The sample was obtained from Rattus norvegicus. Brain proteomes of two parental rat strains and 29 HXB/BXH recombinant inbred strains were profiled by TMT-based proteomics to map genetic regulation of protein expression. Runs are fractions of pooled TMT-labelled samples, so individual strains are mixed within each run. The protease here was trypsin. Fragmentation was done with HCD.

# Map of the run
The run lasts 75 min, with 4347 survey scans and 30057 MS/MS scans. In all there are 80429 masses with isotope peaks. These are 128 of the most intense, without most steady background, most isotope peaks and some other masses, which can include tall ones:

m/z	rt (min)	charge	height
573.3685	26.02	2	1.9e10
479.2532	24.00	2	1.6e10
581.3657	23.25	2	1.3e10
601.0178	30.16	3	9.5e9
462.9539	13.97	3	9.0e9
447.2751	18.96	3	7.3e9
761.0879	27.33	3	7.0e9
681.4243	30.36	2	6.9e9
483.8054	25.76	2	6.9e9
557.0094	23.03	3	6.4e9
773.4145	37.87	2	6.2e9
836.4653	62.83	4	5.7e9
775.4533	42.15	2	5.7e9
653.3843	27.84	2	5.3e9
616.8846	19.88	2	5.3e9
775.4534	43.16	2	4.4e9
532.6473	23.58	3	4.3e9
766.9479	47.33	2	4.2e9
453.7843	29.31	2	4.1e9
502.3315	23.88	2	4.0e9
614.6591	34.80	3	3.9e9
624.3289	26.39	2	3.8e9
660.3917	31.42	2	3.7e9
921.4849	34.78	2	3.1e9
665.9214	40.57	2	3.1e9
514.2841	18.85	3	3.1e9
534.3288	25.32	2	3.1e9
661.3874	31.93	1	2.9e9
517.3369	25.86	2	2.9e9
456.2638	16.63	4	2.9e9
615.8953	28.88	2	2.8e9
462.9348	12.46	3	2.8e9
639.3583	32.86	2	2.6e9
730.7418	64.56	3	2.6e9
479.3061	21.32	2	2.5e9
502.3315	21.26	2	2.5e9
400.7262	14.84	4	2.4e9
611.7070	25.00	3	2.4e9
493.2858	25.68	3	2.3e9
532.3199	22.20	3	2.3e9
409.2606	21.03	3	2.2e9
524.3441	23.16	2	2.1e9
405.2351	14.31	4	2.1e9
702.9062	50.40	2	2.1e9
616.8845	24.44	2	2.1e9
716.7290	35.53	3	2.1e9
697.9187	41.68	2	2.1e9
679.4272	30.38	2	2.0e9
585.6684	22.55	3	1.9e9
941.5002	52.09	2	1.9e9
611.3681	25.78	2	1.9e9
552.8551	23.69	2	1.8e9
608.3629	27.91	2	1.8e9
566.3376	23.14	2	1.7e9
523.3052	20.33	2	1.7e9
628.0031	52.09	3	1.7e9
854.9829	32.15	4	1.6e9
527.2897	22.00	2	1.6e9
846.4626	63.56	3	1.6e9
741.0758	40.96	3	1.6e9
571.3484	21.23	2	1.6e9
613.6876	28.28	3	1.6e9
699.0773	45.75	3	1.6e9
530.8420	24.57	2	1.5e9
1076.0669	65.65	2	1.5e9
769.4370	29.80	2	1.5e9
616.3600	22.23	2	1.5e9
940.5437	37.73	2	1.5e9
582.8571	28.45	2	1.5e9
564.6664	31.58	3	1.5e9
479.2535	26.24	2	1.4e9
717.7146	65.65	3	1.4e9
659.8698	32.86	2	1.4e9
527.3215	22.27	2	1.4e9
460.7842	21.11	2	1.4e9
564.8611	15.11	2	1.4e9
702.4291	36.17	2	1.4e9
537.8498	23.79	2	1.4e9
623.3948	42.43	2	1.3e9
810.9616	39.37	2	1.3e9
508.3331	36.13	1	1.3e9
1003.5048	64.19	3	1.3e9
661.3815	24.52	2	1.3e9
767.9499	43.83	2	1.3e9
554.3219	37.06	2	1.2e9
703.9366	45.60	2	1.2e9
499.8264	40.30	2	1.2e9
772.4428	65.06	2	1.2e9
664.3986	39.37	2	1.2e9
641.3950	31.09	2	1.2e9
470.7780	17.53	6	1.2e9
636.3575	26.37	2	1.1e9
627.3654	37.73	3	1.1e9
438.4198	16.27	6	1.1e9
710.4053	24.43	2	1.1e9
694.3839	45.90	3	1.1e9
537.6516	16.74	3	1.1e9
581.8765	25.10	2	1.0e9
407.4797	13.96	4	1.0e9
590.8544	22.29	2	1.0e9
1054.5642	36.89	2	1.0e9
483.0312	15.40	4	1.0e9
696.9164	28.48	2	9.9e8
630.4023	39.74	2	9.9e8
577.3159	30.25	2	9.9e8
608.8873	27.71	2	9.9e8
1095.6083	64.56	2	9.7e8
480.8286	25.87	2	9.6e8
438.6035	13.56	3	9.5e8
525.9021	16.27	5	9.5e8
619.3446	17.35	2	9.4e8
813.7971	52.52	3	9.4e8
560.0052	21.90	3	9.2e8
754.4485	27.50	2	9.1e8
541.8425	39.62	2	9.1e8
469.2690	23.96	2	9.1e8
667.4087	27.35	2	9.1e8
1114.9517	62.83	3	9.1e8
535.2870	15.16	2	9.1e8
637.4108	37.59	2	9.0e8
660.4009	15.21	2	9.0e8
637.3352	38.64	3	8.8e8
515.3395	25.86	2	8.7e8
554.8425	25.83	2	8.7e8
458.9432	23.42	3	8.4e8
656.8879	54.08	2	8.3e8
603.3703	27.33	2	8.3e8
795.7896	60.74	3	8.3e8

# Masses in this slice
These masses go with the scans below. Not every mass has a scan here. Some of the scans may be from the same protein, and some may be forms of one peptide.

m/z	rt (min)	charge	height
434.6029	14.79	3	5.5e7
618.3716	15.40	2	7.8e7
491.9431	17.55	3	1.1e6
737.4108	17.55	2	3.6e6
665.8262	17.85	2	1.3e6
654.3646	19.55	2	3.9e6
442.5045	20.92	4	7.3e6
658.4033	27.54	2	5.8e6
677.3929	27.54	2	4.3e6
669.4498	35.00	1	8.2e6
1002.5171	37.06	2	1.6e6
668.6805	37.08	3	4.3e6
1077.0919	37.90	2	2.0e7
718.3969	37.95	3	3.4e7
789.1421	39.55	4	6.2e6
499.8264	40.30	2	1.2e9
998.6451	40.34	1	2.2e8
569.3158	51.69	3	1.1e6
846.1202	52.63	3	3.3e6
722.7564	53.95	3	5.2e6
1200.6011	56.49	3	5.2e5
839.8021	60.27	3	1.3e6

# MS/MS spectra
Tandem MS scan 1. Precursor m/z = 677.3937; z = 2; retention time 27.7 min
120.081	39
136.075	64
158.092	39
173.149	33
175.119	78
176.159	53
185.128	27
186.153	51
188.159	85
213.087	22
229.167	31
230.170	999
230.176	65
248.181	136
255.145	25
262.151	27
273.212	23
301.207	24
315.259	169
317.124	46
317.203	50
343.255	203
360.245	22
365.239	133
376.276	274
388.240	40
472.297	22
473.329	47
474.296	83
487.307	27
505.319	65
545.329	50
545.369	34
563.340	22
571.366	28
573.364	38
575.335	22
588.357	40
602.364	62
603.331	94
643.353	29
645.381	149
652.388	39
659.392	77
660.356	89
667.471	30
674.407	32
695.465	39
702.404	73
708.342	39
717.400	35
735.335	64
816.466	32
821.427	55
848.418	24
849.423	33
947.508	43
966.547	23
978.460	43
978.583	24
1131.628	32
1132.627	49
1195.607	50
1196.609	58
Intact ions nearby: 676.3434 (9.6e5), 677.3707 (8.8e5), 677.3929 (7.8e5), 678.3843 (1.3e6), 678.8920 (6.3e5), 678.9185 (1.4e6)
Identified fragments:
ion	m/z
y1	376.276
y2	505.319
y3	652.388
y6	966.547
b1	317.203
b2	388.240
b4	603.331
b5	702.404
y2-H2O	487.307
a2	360.245
a4	575.335
a5	674.407
imm F	120.081
intact tag	230.170
ID: [+229.1629]-SATNVFEK[+229.1629] (0.99)
Source protein: Cholinephosphotransferase 1 (Chpt1, Q66H21)

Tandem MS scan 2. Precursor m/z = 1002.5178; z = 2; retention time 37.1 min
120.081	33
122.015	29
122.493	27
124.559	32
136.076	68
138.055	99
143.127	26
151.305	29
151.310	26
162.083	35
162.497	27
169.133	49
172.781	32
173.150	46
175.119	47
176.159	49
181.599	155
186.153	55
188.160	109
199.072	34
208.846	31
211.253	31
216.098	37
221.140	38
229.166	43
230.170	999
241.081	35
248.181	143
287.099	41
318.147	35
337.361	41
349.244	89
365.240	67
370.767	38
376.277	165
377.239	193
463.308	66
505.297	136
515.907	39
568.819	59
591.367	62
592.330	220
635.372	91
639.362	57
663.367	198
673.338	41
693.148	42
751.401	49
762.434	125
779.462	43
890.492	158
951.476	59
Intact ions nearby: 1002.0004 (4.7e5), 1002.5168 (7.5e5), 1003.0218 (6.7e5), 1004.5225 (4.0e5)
Identified fragments:
ion	m/z
y1	376.277
y2	463.308
y3	591.367
y4	751.401
y6	951.476
b1	377.239
b2	505.297
b3	592.330
b4	663.367
b5	762.434
b6	890.492
a1	349.244
a4	635.372
imm F	120.081
imm Y	136.076
intact tag	230.170
ID: [+229.1629]-FQSAVQYAEC[+57.0215]QSK[+229.1629] (0.99)
Source protein: Beta-mannosidase (Manba, Q4FZV0)

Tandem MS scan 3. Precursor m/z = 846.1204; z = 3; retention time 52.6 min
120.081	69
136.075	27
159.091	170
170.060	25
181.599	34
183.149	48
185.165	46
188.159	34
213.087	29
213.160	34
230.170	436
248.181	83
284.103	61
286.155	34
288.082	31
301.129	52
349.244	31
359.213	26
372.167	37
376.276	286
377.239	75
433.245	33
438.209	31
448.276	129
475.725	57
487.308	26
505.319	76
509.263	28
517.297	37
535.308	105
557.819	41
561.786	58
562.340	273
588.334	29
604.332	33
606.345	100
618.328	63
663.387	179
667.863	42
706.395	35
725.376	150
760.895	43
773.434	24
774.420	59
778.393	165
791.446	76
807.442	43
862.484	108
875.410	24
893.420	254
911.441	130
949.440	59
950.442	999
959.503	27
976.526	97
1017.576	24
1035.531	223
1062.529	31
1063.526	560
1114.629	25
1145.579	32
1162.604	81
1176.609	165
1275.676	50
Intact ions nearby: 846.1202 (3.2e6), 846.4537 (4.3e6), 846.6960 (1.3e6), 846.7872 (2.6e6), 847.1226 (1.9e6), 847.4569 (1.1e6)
Identified fragments:
ion	m/z
y1	376.276
y2	505.319
y3	562.340
y4	663.387
y5	791.446
y6	862.484
y7	976.526
y8	1162.604
b1	377.239
b2	448.276
b3	535.308
b4	606.345
b6	778.393
b7	893.420
b8	950.442
b9	1063.526
b10	1176.609
b11	1275.676
y2-H2O	487.308
y5-H2O	773.434
y5-NH3	774.420
y7-NH3	959.503
y8-NH3	1145.579
b3-H2O	517.297
b4-H2O	588.334
b7-H2O	875.410
a1	349.244
a9	1035.531
internal-IV-CO	185.165
internal-IV	213.160
internal-VW	286.155
internal-GDD	288.082
internal-WN	301.129
internal-WNA	372.167
imm F	120.081
imm W	159.091
intact tag	230.170
ID: [+229.1629]-FASAGDDGIIVVWNAQTGEK[+229.1629] (0.99)
Source protein: WD repeat-containing protein 41 (Wdr41, B2RYI7)

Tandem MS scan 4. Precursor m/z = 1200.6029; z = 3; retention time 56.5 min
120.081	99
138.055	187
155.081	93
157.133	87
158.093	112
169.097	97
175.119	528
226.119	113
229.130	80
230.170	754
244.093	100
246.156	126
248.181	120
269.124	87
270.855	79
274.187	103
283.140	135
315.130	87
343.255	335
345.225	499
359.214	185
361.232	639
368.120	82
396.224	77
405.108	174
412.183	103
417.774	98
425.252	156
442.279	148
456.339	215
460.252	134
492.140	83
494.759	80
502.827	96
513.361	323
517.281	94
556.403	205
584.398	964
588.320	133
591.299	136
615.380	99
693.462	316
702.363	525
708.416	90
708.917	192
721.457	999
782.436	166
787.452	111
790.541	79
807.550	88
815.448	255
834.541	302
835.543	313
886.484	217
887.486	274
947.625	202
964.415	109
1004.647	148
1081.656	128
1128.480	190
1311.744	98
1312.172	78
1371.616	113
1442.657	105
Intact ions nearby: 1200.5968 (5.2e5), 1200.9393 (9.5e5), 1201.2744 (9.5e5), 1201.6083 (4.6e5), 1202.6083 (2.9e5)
Identified fragments:
ion	m/z
y1	175.119
y2	246.156
y3	345.225
y4	460.252
y9	964.415
b1	343.255
b2	456.339
b3	513.361
b4	584.398
b5	721.457
b5^2+	361.232
b6	834.541
b6^2+	417.774
b7	947.625
b8	1004.647
b8^2+	502.827
b11^2+	615.380
b13^2+	708.416
y1-NH3	158.093
y2-NH3	229.130
a4	556.403
a5	693.462
internal-GP	155.081
internal-PGA	226.119
internal-NE	244.093
internal-GPGA	283.140
internal-NEA	315.130
internal-C[+57.0215]ED	405.108
internal-PGAGE	412.183
internal-SC[+57.0215]ED	492.140
intact tag	230.170
b6 isotope	835.543
ID: [+229.1629]-ILGAHILGPGAGEM[+15.9949]VNEAALALEYGASC[+57.0215]EDVAR (0.90)
Source protein: Dihydrolipoyl dehydrogenase, mitochondrial (Dld, Q6P6R2)

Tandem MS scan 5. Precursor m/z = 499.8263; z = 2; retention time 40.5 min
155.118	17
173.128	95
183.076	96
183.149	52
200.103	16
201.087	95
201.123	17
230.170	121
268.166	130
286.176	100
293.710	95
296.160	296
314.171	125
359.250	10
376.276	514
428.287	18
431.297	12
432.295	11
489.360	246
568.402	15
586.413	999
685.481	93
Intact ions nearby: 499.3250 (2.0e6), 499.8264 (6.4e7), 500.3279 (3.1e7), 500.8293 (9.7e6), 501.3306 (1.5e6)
Identified fragments:
ion	m/z
y1	376.276
y2	489.360
y3	586.413
y4	685.481
b2	201.087
b3	314.171
y1-NH3	359.250
y3-H2O	568.402
b2-H2O	183.076
b3-H2O	296.160
a3	286.176
internal-SI-CO	173.128
internal-SI	201.123
intact tag	230.170
ID: [+42.0106]-ASIVPLK[+229.1629] (0.99)
Source protein: ATP synthase F(0) complex subunit f, mitochondrial (Atp5mf, D3ZAF6)

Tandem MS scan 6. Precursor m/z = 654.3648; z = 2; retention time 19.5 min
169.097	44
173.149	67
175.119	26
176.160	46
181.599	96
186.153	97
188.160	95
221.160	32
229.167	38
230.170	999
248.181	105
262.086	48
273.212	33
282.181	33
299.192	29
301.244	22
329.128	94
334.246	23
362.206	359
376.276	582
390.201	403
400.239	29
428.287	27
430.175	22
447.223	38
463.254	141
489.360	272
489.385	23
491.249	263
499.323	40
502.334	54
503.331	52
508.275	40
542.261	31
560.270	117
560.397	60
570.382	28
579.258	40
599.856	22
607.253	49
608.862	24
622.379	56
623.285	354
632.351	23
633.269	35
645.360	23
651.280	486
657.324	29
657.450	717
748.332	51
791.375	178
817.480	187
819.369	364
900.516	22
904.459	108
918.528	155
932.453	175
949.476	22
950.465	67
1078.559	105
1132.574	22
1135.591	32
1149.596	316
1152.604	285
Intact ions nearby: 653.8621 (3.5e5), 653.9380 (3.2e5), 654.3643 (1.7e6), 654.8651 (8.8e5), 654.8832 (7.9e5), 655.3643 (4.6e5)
Identified fragments:
ion	m/z
y1	376.276
y2	489.360
y3	560.397
y4	657.450
y5	817.480
y6	918.528
b1	390.201
b2	491.249
b3	651.280
b4	748.332
b5	819.369
b6	932.453
y6-H2O	900.516
b3-H2O	633.269
a1	362.206
a2	463.254
a3	623.285
a5	791.375
a6	904.459
parent-H2O^2+	645.360
internal-PA	169.097
internal-TC[+57.0215]	262.086
internal-PAL	282.181
internal-C[+57.0215]PA	329.128
internal-TC[+57.0215]PA	430.175
intact tag	230.170
ID: [+229.1629]-C[+57.0215]TC[+57.0215]PALK[+229.1629] (0.99)
Source protein: Chromodomain-helicase-DNA-binding protein 4 (Chd4, E9PU01)

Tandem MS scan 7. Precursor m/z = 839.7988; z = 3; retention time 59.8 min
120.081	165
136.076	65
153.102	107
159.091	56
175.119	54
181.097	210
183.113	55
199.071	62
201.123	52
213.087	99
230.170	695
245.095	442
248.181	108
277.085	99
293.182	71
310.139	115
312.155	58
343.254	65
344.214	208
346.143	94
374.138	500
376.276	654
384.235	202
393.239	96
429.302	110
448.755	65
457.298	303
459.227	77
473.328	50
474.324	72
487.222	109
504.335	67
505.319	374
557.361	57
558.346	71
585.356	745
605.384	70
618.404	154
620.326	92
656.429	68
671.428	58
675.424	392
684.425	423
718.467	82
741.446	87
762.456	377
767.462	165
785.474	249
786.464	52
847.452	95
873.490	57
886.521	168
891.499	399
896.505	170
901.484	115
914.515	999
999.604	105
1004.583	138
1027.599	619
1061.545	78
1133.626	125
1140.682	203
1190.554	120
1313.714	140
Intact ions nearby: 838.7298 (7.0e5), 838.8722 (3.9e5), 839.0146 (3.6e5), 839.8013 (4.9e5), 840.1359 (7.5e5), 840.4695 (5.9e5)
Identified fragments:
ion	m/z
y1	376.276
y2	505.319
y3	618.404
y4	675.424
y5	762.456
y6	891.499
y7	1004.583
y8	1133.626
b1	344.214
b2	457.298
b3	585.356
b4	684.425
b5	785.474
b6	914.515
b7	1027.599
b8	1140.682
y6-H2O	873.490
y10-CH4SO	1313.714
b5-H2O	767.462
b6-H2O	896.505
a2	429.302
a3	557.361
a4	656.429
a6	886.521
a7	999.604
internal-VT-H2O	183.113
internal-VT	201.123
internal-PM[+15.9949]	245.095
internal-M[+15.9949]E	277.085
internal-PM[+15.9949]E	374.138
internal-LPM[+15.9949]E	487.222
intact tag	230.170
ID: [+229.1629]-NLQVTELLPM[+15.9949]EIESGLEK[+229.1629] (0.99)
Source protein: Complex I assembly factor TIMMDC1, mitochondrial (Timmdc1, Q6AY94)

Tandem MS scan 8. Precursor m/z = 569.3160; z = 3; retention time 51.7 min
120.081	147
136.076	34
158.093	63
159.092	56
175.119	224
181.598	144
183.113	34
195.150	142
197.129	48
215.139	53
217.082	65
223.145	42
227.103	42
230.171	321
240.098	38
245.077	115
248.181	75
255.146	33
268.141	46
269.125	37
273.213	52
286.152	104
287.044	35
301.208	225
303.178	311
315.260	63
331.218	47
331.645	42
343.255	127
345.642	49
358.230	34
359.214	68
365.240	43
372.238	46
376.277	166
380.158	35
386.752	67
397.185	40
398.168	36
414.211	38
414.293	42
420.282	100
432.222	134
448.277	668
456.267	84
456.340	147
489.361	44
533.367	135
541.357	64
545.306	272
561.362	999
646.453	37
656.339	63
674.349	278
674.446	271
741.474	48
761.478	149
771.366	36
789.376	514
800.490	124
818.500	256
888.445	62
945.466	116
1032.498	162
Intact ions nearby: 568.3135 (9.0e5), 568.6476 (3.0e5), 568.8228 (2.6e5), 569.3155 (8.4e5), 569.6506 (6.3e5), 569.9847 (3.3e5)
Identified fragments:
ion	m/z
y1	175.119
y2	303.178
y3	432.222
y4	545.306
y5	674.349
y6	789.376
y7	888.445
y8	945.466
y9	1032.498
b1	301.208
b2	448.277
b3	561.362
b4	674.446
b5	761.478
b6	818.500
y1-NH3	158.093
y2-NH3	286.152
y3-H2O	414.211
y5-H2O	656.339
y6-H2O	771.366
b6-H2O	800.490
a1	273.213
a2	420.282
a3	533.367
a4	646.453
internal-DE-CO	217.082
internal-DE	245.077
imm F	120.081
intact tag	230.171
ID: [+229.1629]-AFLLSGVDELEQR (0.99)
Source protein: von Willebrand factor (Vwf, F1M957)

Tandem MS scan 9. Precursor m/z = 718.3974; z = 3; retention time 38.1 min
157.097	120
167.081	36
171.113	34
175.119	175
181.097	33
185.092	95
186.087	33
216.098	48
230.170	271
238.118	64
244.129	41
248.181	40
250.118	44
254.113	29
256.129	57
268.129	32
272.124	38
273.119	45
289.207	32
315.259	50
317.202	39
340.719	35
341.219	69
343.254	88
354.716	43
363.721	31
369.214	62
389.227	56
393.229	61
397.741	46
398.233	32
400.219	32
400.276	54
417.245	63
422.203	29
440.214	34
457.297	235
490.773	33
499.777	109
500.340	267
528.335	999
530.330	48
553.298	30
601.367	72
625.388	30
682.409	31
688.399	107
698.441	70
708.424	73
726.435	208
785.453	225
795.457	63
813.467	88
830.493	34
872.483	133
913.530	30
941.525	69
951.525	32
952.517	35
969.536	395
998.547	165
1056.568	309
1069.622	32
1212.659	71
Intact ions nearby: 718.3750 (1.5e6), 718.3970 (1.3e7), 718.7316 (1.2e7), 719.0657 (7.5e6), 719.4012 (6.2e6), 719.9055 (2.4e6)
Identified fragments:
ion	m/z
y1	175.119
y3	417.245
y4	530.330
y5	601.367
y6	688.399
y7	785.453
y7^2+	393.229
y8	872.483
y9	969.536
y10	1056.568
y12	1212.659
b1	343.254
b2	400.276
b3	457.297
b4	528.335
b5	625.388
b6	726.435
b7	813.467
b8	941.525
b9	998.547
y3-NH3	400.219
y9-H2O	951.525
y9-NH3	952.517
b6-H2O	708.424
b7-H2O	795.457
a1	315.259
a4	500.340
a6	698.441
a8	913.530
internal-GV	157.097
internal-SP-H2O	167.081
internal-SP	185.092
internal-QG	186.087
internal-SQ	216.098
internal-PSA-H2O	238.118
internal-GVS	244.129
internal-SPS-H2O	254.113
internal-PSA	256.129
internal-SPS	272.124
internal-SQG	273.119
internal-PSAI	369.214
internal-PSPSA	440.214
internal-PSPSAI	553.298
intact tag	230.170
ID: [+229.1629]-LGGAPTSQGVSPSPSAILER (0.99)
Source protein: SRC kinase signaling inhibitor 1 (Srcin1, Q9QXY2)

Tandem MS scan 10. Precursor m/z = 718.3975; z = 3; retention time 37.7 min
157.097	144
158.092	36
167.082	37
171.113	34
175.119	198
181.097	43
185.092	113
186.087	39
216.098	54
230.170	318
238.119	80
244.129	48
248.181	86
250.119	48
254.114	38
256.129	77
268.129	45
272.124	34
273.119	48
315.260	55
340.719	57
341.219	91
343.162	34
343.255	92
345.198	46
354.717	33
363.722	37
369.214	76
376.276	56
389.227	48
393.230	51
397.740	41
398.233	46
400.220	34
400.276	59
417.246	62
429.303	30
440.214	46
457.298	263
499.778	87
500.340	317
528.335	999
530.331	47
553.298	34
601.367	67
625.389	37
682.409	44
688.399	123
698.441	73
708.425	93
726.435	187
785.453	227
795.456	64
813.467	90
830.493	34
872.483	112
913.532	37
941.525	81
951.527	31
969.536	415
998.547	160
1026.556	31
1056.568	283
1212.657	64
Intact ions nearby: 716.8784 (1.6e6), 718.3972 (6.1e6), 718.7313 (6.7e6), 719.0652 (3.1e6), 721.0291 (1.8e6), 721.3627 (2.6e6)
The same precursor as scan 9 and at about the same time. Shared peaks include scan 9's y5, y6, y7, y7^2+, y8, y9, y10 and y12.
Identified fragments:
ion	m/z
y1	175.119
y3	417.246
y4	530.331
y5	601.367
y6	688.399
y7	785.453
y7^2+	393.230
y8	872.483
y9	969.536
y10	1056.568
y12	1212.657
b1	343.255
b2	400.276
b3	457.298
b4	528.335
b5	625.389
b6	726.435
b7	813.467
b8	941.525
b9	998.547
y1-NH3	158.092
y3-NH3	400.220
y9-H2O	951.527
b6-H2O	708.425
b7-H2O	795.456
a1	315.260
a3	429.303
a4	500.340
a6	698.441
a8	913.532
internal-GV	157.097
internal-SP-H2O	167.082
internal-SP	185.092
internal-QG	186.087
internal-SQ	216.098
internal-PSA-H2O	238.119
internal-GVS	244.129
internal-SPS-H2O	254.114
internal-PSA	256.129
internal-SPS	272.124
internal-SQG	273.119
internal-SPSA	343.162
internal-PSAI	369.214
internal-PSPSA	440.214
internal-PSPSAI	553.298
intact tag	230.170
ID: [+229.1629]-LGGAPTSQGVSPSPSAILER (0.99)
Source protein: SRC kinase signaling inhibitor 1 (Srcin1, Q9QXY2)

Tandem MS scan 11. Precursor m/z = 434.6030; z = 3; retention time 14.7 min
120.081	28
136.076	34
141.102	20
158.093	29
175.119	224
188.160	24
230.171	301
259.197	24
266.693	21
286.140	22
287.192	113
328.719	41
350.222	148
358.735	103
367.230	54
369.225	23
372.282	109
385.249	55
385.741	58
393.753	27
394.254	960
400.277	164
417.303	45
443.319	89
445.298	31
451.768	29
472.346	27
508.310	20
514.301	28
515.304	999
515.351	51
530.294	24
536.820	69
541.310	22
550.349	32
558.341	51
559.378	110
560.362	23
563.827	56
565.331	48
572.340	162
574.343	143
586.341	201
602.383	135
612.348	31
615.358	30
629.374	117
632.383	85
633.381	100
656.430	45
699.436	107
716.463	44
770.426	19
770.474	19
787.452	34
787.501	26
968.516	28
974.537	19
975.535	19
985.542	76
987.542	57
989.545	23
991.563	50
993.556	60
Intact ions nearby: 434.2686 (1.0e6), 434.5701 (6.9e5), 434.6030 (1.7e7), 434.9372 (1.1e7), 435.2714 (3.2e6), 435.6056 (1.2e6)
Identified fragments:
ion	m/z
y1	175.119
y2^2+	266.693
y4	716.463
y4^2+	358.735
y5	787.501
y5^2+	394.254
y6^2+	451.768
y7^2+	508.310
b1	287.192
b2	400.277
b3	515.304
b4	586.341
b6	770.426
y1-NH3	158.093
y2-NH3	515.351
y3-NH3	602.383
y4-NH3	699.436
y4-NH3^2+	350.222
y5-NH3	770.474
y5-H2O^2+	385.249
y5-NH3^2+	385.741
a1	259.197
a2	372.282
internal-SK[+229.1629]-CO	417.303
internal-SK[+229.1629]	445.298
intact tag	230.171
ID: [+229.1629]-GLDAPSK[+229.1629]R (0.99)
Source protein: SRC kinase signaling inhibitor 1 (Srcin1, Q9QXY2)

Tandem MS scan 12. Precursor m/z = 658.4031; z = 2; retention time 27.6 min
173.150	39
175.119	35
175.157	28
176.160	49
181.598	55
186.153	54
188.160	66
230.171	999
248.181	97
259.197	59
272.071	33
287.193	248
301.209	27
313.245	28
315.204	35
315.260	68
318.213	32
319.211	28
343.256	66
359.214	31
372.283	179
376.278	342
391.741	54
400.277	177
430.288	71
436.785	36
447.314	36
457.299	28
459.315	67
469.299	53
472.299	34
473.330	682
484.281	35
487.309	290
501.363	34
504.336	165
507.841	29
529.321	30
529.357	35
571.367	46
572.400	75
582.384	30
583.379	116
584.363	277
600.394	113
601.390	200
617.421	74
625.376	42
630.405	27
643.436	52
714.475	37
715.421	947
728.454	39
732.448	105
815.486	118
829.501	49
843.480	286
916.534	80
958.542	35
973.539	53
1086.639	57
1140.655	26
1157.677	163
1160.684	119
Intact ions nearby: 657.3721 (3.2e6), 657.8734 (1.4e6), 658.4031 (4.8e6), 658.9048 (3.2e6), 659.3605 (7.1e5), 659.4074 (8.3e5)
Identified fragments:
ion	m/z
y1	376.278
y2	473.330
y3	601.390
y5	829.501
y6	916.534
b1	287.193
b2	400.277
b3	487.309
b4	600.394
b5	715.421
b6	843.480
y3-H2O	583.379
y3-NH3	584.363
b3-H2O	469.299
b4-H2O	582.384
a1	259.197
a2	372.283
a3	459.315
a4	572.400
a6	815.486
intact tag	230.171
ID: [+229.1629]-GLSLDQPK[+229.1629] (0.99)
Source protein: Multivesicular body subunit 12A (Mvb12a, Q6P777)

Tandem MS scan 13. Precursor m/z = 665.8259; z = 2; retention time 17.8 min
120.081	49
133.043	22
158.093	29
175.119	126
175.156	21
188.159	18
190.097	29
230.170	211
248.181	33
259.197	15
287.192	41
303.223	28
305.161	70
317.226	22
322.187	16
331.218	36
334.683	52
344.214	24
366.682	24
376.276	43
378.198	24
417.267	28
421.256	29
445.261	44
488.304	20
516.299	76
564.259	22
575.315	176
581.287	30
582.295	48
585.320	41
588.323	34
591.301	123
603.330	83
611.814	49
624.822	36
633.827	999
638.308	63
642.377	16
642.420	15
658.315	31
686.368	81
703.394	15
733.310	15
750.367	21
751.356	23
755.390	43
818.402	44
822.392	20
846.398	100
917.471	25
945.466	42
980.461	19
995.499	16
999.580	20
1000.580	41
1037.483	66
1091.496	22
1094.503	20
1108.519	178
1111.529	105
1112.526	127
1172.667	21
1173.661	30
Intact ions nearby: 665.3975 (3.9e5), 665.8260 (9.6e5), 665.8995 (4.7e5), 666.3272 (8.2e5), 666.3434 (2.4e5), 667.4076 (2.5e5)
Identified fragments:
ion	m/z
y1	175.119
y2	322.187
y3	421.256
y4	581.287
b1	287.192
b2	344.214
b3	445.261
b4	516.299
b5	603.330
b6	750.367
y1-NH3	158.093
y2-NH3	305.161
y4-NH3	564.259
y6-CH4SO	751.356
y7-CH4SO	822.392
y9-CH4SO	980.461
b5-H2O	585.320
b6-CH4SO	686.368
b7-CH4SO	846.398
b8-CH4SO	945.466
a1	259.197
a3	417.267
a4	488.304
parent-CH4SO^2+	633.827
imm F	120.081
imm C(cam)	133.043
intact tag	230.170
ID: [+229.1629]-GGTASM[+15.9949]C[+57.0215]VFR (0.99)
Source protein: Translation initiation factor IF-3, mitochondrial (Mtif3, B0BNE9)

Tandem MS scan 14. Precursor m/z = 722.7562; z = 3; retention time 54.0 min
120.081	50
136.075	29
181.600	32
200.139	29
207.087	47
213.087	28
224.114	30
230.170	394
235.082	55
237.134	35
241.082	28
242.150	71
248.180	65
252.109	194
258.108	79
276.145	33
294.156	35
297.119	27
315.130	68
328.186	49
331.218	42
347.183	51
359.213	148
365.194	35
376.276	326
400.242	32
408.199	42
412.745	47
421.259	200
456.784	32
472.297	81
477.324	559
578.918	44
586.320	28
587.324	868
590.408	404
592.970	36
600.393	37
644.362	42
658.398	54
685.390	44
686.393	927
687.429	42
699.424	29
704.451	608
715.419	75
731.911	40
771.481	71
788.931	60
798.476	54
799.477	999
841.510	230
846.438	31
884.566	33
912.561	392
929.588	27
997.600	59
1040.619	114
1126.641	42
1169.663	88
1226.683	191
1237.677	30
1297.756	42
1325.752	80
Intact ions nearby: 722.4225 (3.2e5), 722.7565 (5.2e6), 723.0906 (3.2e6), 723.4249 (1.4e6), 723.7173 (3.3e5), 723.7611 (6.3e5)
Identified fragments:
ion	m/z
y1	376.276
y2	477.324
y3	590.408
y4	704.451
y5	841.510
y5^2+	421.259
y7	997.600
y8	1126.641
b1	359.213
b2	472.297
b3	587.324
b4	686.393
b5	799.477
b6	912.561
b7	1040.619
b8	1169.663
b9	1226.683
b10	1325.752
b11^2+	731.911
b12^2+	788.931
y4-NH3	687.429
y5-NH3^2+	412.745
y9-NH3	1237.677
a1	331.218
a4	658.398
a5	771.481
a6	884.566
a10	1297.756
internal-HN-CO	224.114
internal-VH	237.134
internal-IQ	242.150
internal-HN	252.109
internal-QE	258.108
internal-GVH	294.156
internal-QEG-H2O	297.119
internal-QEG	315.130
internal-LDV	328.186
internal-HNI	365.194
internal-GVHN	408.199
intact tag	230.170
ID: [+229.1629]-ELDVIIQEGVHNITK[+229.1629] (0.99)
Source protein: ATP-dependent RNA helicase SUPV3L1, mitochondrial (Supv3l1, Q5EBA1)

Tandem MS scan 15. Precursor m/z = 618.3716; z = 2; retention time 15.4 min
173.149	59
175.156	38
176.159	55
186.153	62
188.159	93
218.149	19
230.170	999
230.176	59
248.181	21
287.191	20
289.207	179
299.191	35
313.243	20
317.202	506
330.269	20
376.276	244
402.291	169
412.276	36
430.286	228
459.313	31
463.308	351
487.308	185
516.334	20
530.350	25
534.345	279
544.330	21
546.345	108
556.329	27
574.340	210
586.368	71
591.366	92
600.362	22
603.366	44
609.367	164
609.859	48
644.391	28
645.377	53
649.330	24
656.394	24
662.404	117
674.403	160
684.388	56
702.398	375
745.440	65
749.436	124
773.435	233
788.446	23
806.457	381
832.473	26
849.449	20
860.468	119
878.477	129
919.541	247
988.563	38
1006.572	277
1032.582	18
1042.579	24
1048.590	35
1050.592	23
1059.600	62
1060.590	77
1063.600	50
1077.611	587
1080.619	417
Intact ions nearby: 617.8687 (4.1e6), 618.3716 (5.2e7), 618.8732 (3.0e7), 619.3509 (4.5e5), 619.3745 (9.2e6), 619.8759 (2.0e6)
Identified fragments:
ion	m/z
y1	376.276
y2	463.308
y3	534.345
y4	662.404
y5	749.436
y6	806.457
y7	919.541
b1	317.202
b2	430.286
b3	487.308
b4	574.340
b5	702.398
b6	773.435
b7	860.468
y3-H2O	516.334
y4-H2O	644.391
y4-NH3	645.377
y6-H2O	788.446
b2-H2O	412.276
b4-H2O	556.329
b5-H2O	684.388
a1	289.207
a2	402.291
a3	459.313
a4	546.345
a5	674.403
a6	745.440
a7	832.473
parent-H2O^2+	609.367
parent-NH3^2+	609.859
intact tag	230.170
ID: [+229.1629]-SLGSQASK[+229.1629] (0.99)
Source protein: protein-ribulosamine 3-kinase (Fn3k, D3ZZU8)

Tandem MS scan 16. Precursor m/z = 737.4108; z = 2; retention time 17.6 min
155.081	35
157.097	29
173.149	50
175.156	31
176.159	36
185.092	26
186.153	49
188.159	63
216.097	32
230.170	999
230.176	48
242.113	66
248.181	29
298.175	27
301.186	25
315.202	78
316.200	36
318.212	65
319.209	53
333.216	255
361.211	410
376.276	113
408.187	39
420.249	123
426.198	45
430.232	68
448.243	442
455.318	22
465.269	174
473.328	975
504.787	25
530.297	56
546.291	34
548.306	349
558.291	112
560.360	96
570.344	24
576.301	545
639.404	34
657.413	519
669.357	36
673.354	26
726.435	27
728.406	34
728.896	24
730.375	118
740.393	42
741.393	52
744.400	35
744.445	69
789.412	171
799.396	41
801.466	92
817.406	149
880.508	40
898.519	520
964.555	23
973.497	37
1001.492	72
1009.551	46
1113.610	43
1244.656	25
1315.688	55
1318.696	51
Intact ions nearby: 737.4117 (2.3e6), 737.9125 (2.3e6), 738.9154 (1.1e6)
Identified fragments:
ion	m/z
y1	376.276
y2	473.328
y3	560.360
y4	657.413
y5	744.445
y6	801.466
y7	898.519
y9	1113.610
b1	361.211
b2	448.243
b3	576.301
b4	673.354
b5	730.375
b6	817.406
b8	1001.492
y2-H2O	455.318
y4-H2O	639.404
y5-H2O	726.435
y7-H2O	880.508
y8-NH3	1009.551
y8-H2O^2+	504.787
b2-H2O	430.232
b3-H2O	558.291
b6-H2O	799.396
a1	333.216
a2	420.249
a3	548.306
a6	789.412
a8	973.497
parent-H2O^2+	728.406
parent-NH3^2+	728.896
internal-PG	155.081
internal-SP-CO	157.097
internal-SP	185.092
internal-SQ	216.097
internal-PGS	242.113
internal-PGSPS	426.198
intact tag	230.170
ID: [+229.1629]-MSQPGSPSPK[+229.1629] (0.99)
Source protein: Chromodomain-helicase-DNA-binding protein 4 (Chd4, E9PU01)

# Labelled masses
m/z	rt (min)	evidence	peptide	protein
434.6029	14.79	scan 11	[+229.1629]-GLDAPSK[+229.1629]R	Srcin1
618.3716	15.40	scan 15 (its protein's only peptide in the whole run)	[+229.1629]-SLGSQASK[+229.1629]	Fn3k (rests on one peptide)
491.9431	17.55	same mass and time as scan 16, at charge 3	[+229.1629]-MSQPGSPSPK[+229.1629]	Chd4
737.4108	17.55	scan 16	[+229.1629]-MSQPGSPSPK[+229.1629]	Chd4
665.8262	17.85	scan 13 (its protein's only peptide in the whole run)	[+229.1629]-GGTASM[+15.9949]C[+57.0215]VFR	Mtif3 (rests on one peptide)
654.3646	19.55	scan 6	[+229.1629]-C[+57.0215]TC[+57.0215]PALK[+229.1629]	Chd4
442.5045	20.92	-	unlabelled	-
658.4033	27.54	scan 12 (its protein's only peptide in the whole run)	[+229.1629]-GLSLDQPK[+229.1629]	Mvb12a (rests on one peptide)
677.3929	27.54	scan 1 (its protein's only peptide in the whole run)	[+229.1629]-SATNVFEK[+229.1629]	Chpt1 (rests on one peptide)
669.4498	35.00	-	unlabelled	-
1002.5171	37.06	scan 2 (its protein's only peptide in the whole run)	[+229.1629]-FQSAVQYAEC[+57.0215]QSK[+229.1629]	Manba (rests on one peptide)
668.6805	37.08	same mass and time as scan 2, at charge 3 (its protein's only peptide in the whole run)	[+229.1629]-FQSAVQYAEC[+57.0215]QSK[+229.1629]	Manba (rests on one peptide)
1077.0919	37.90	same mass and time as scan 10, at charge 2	[+229.1629]-LGGAPTSQGVSPSPSAILER	Srcin1
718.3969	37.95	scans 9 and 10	[+229.1629]-LGGAPTSQGVSPSPSAILER	Srcin1
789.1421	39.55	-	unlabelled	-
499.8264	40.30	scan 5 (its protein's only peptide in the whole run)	[+42.0106]-ASIVPLK[+229.1629]	Atp5mf (rests on one peptide)
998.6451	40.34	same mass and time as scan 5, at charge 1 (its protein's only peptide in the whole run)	[+42.0106]-ASIVPLK[+229.1629]	Atp5mf (rests on one peptide)
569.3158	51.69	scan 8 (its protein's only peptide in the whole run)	[+229.1629]-AFLLSGVDELEQR	Vwf (rests on one peptide)
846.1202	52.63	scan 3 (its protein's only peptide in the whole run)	[+229.1629]-FASAGDDGIIVVWNAQTGEK[+229.1629]	Wdr41 (rests on one peptide)
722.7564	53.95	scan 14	[+229.1629]-ELDVIIQEGVHNITK[+229.1629]	Supv3l1
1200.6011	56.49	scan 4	[+229.1629]-ILGAHILGPGAGEM[+15.9949]VNEAALALEYGASC[+57.0215]EDVAR	Dld
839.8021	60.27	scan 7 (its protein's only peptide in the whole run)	[+229.1629]-NLQVTELLPM[+15.9949]EIESGLEK[+229.1629]	Timmdc1 (rests on one peptide)

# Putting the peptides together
- Scans 6 and 16: 2 peptides of Chromodomain-helicase-DNA-binding protein 4 (Chd4, E9PU01). These scans cover residues 493-499 and 1530-1539 of its 1928 residues.
- Scans 9, 10 and 11: 2 peptides of SRC kinase signaling inhibitor 1 (Srcin1, Q9QXY2). These scans cover residues 387-406 and 927-934 of its 1197 residues.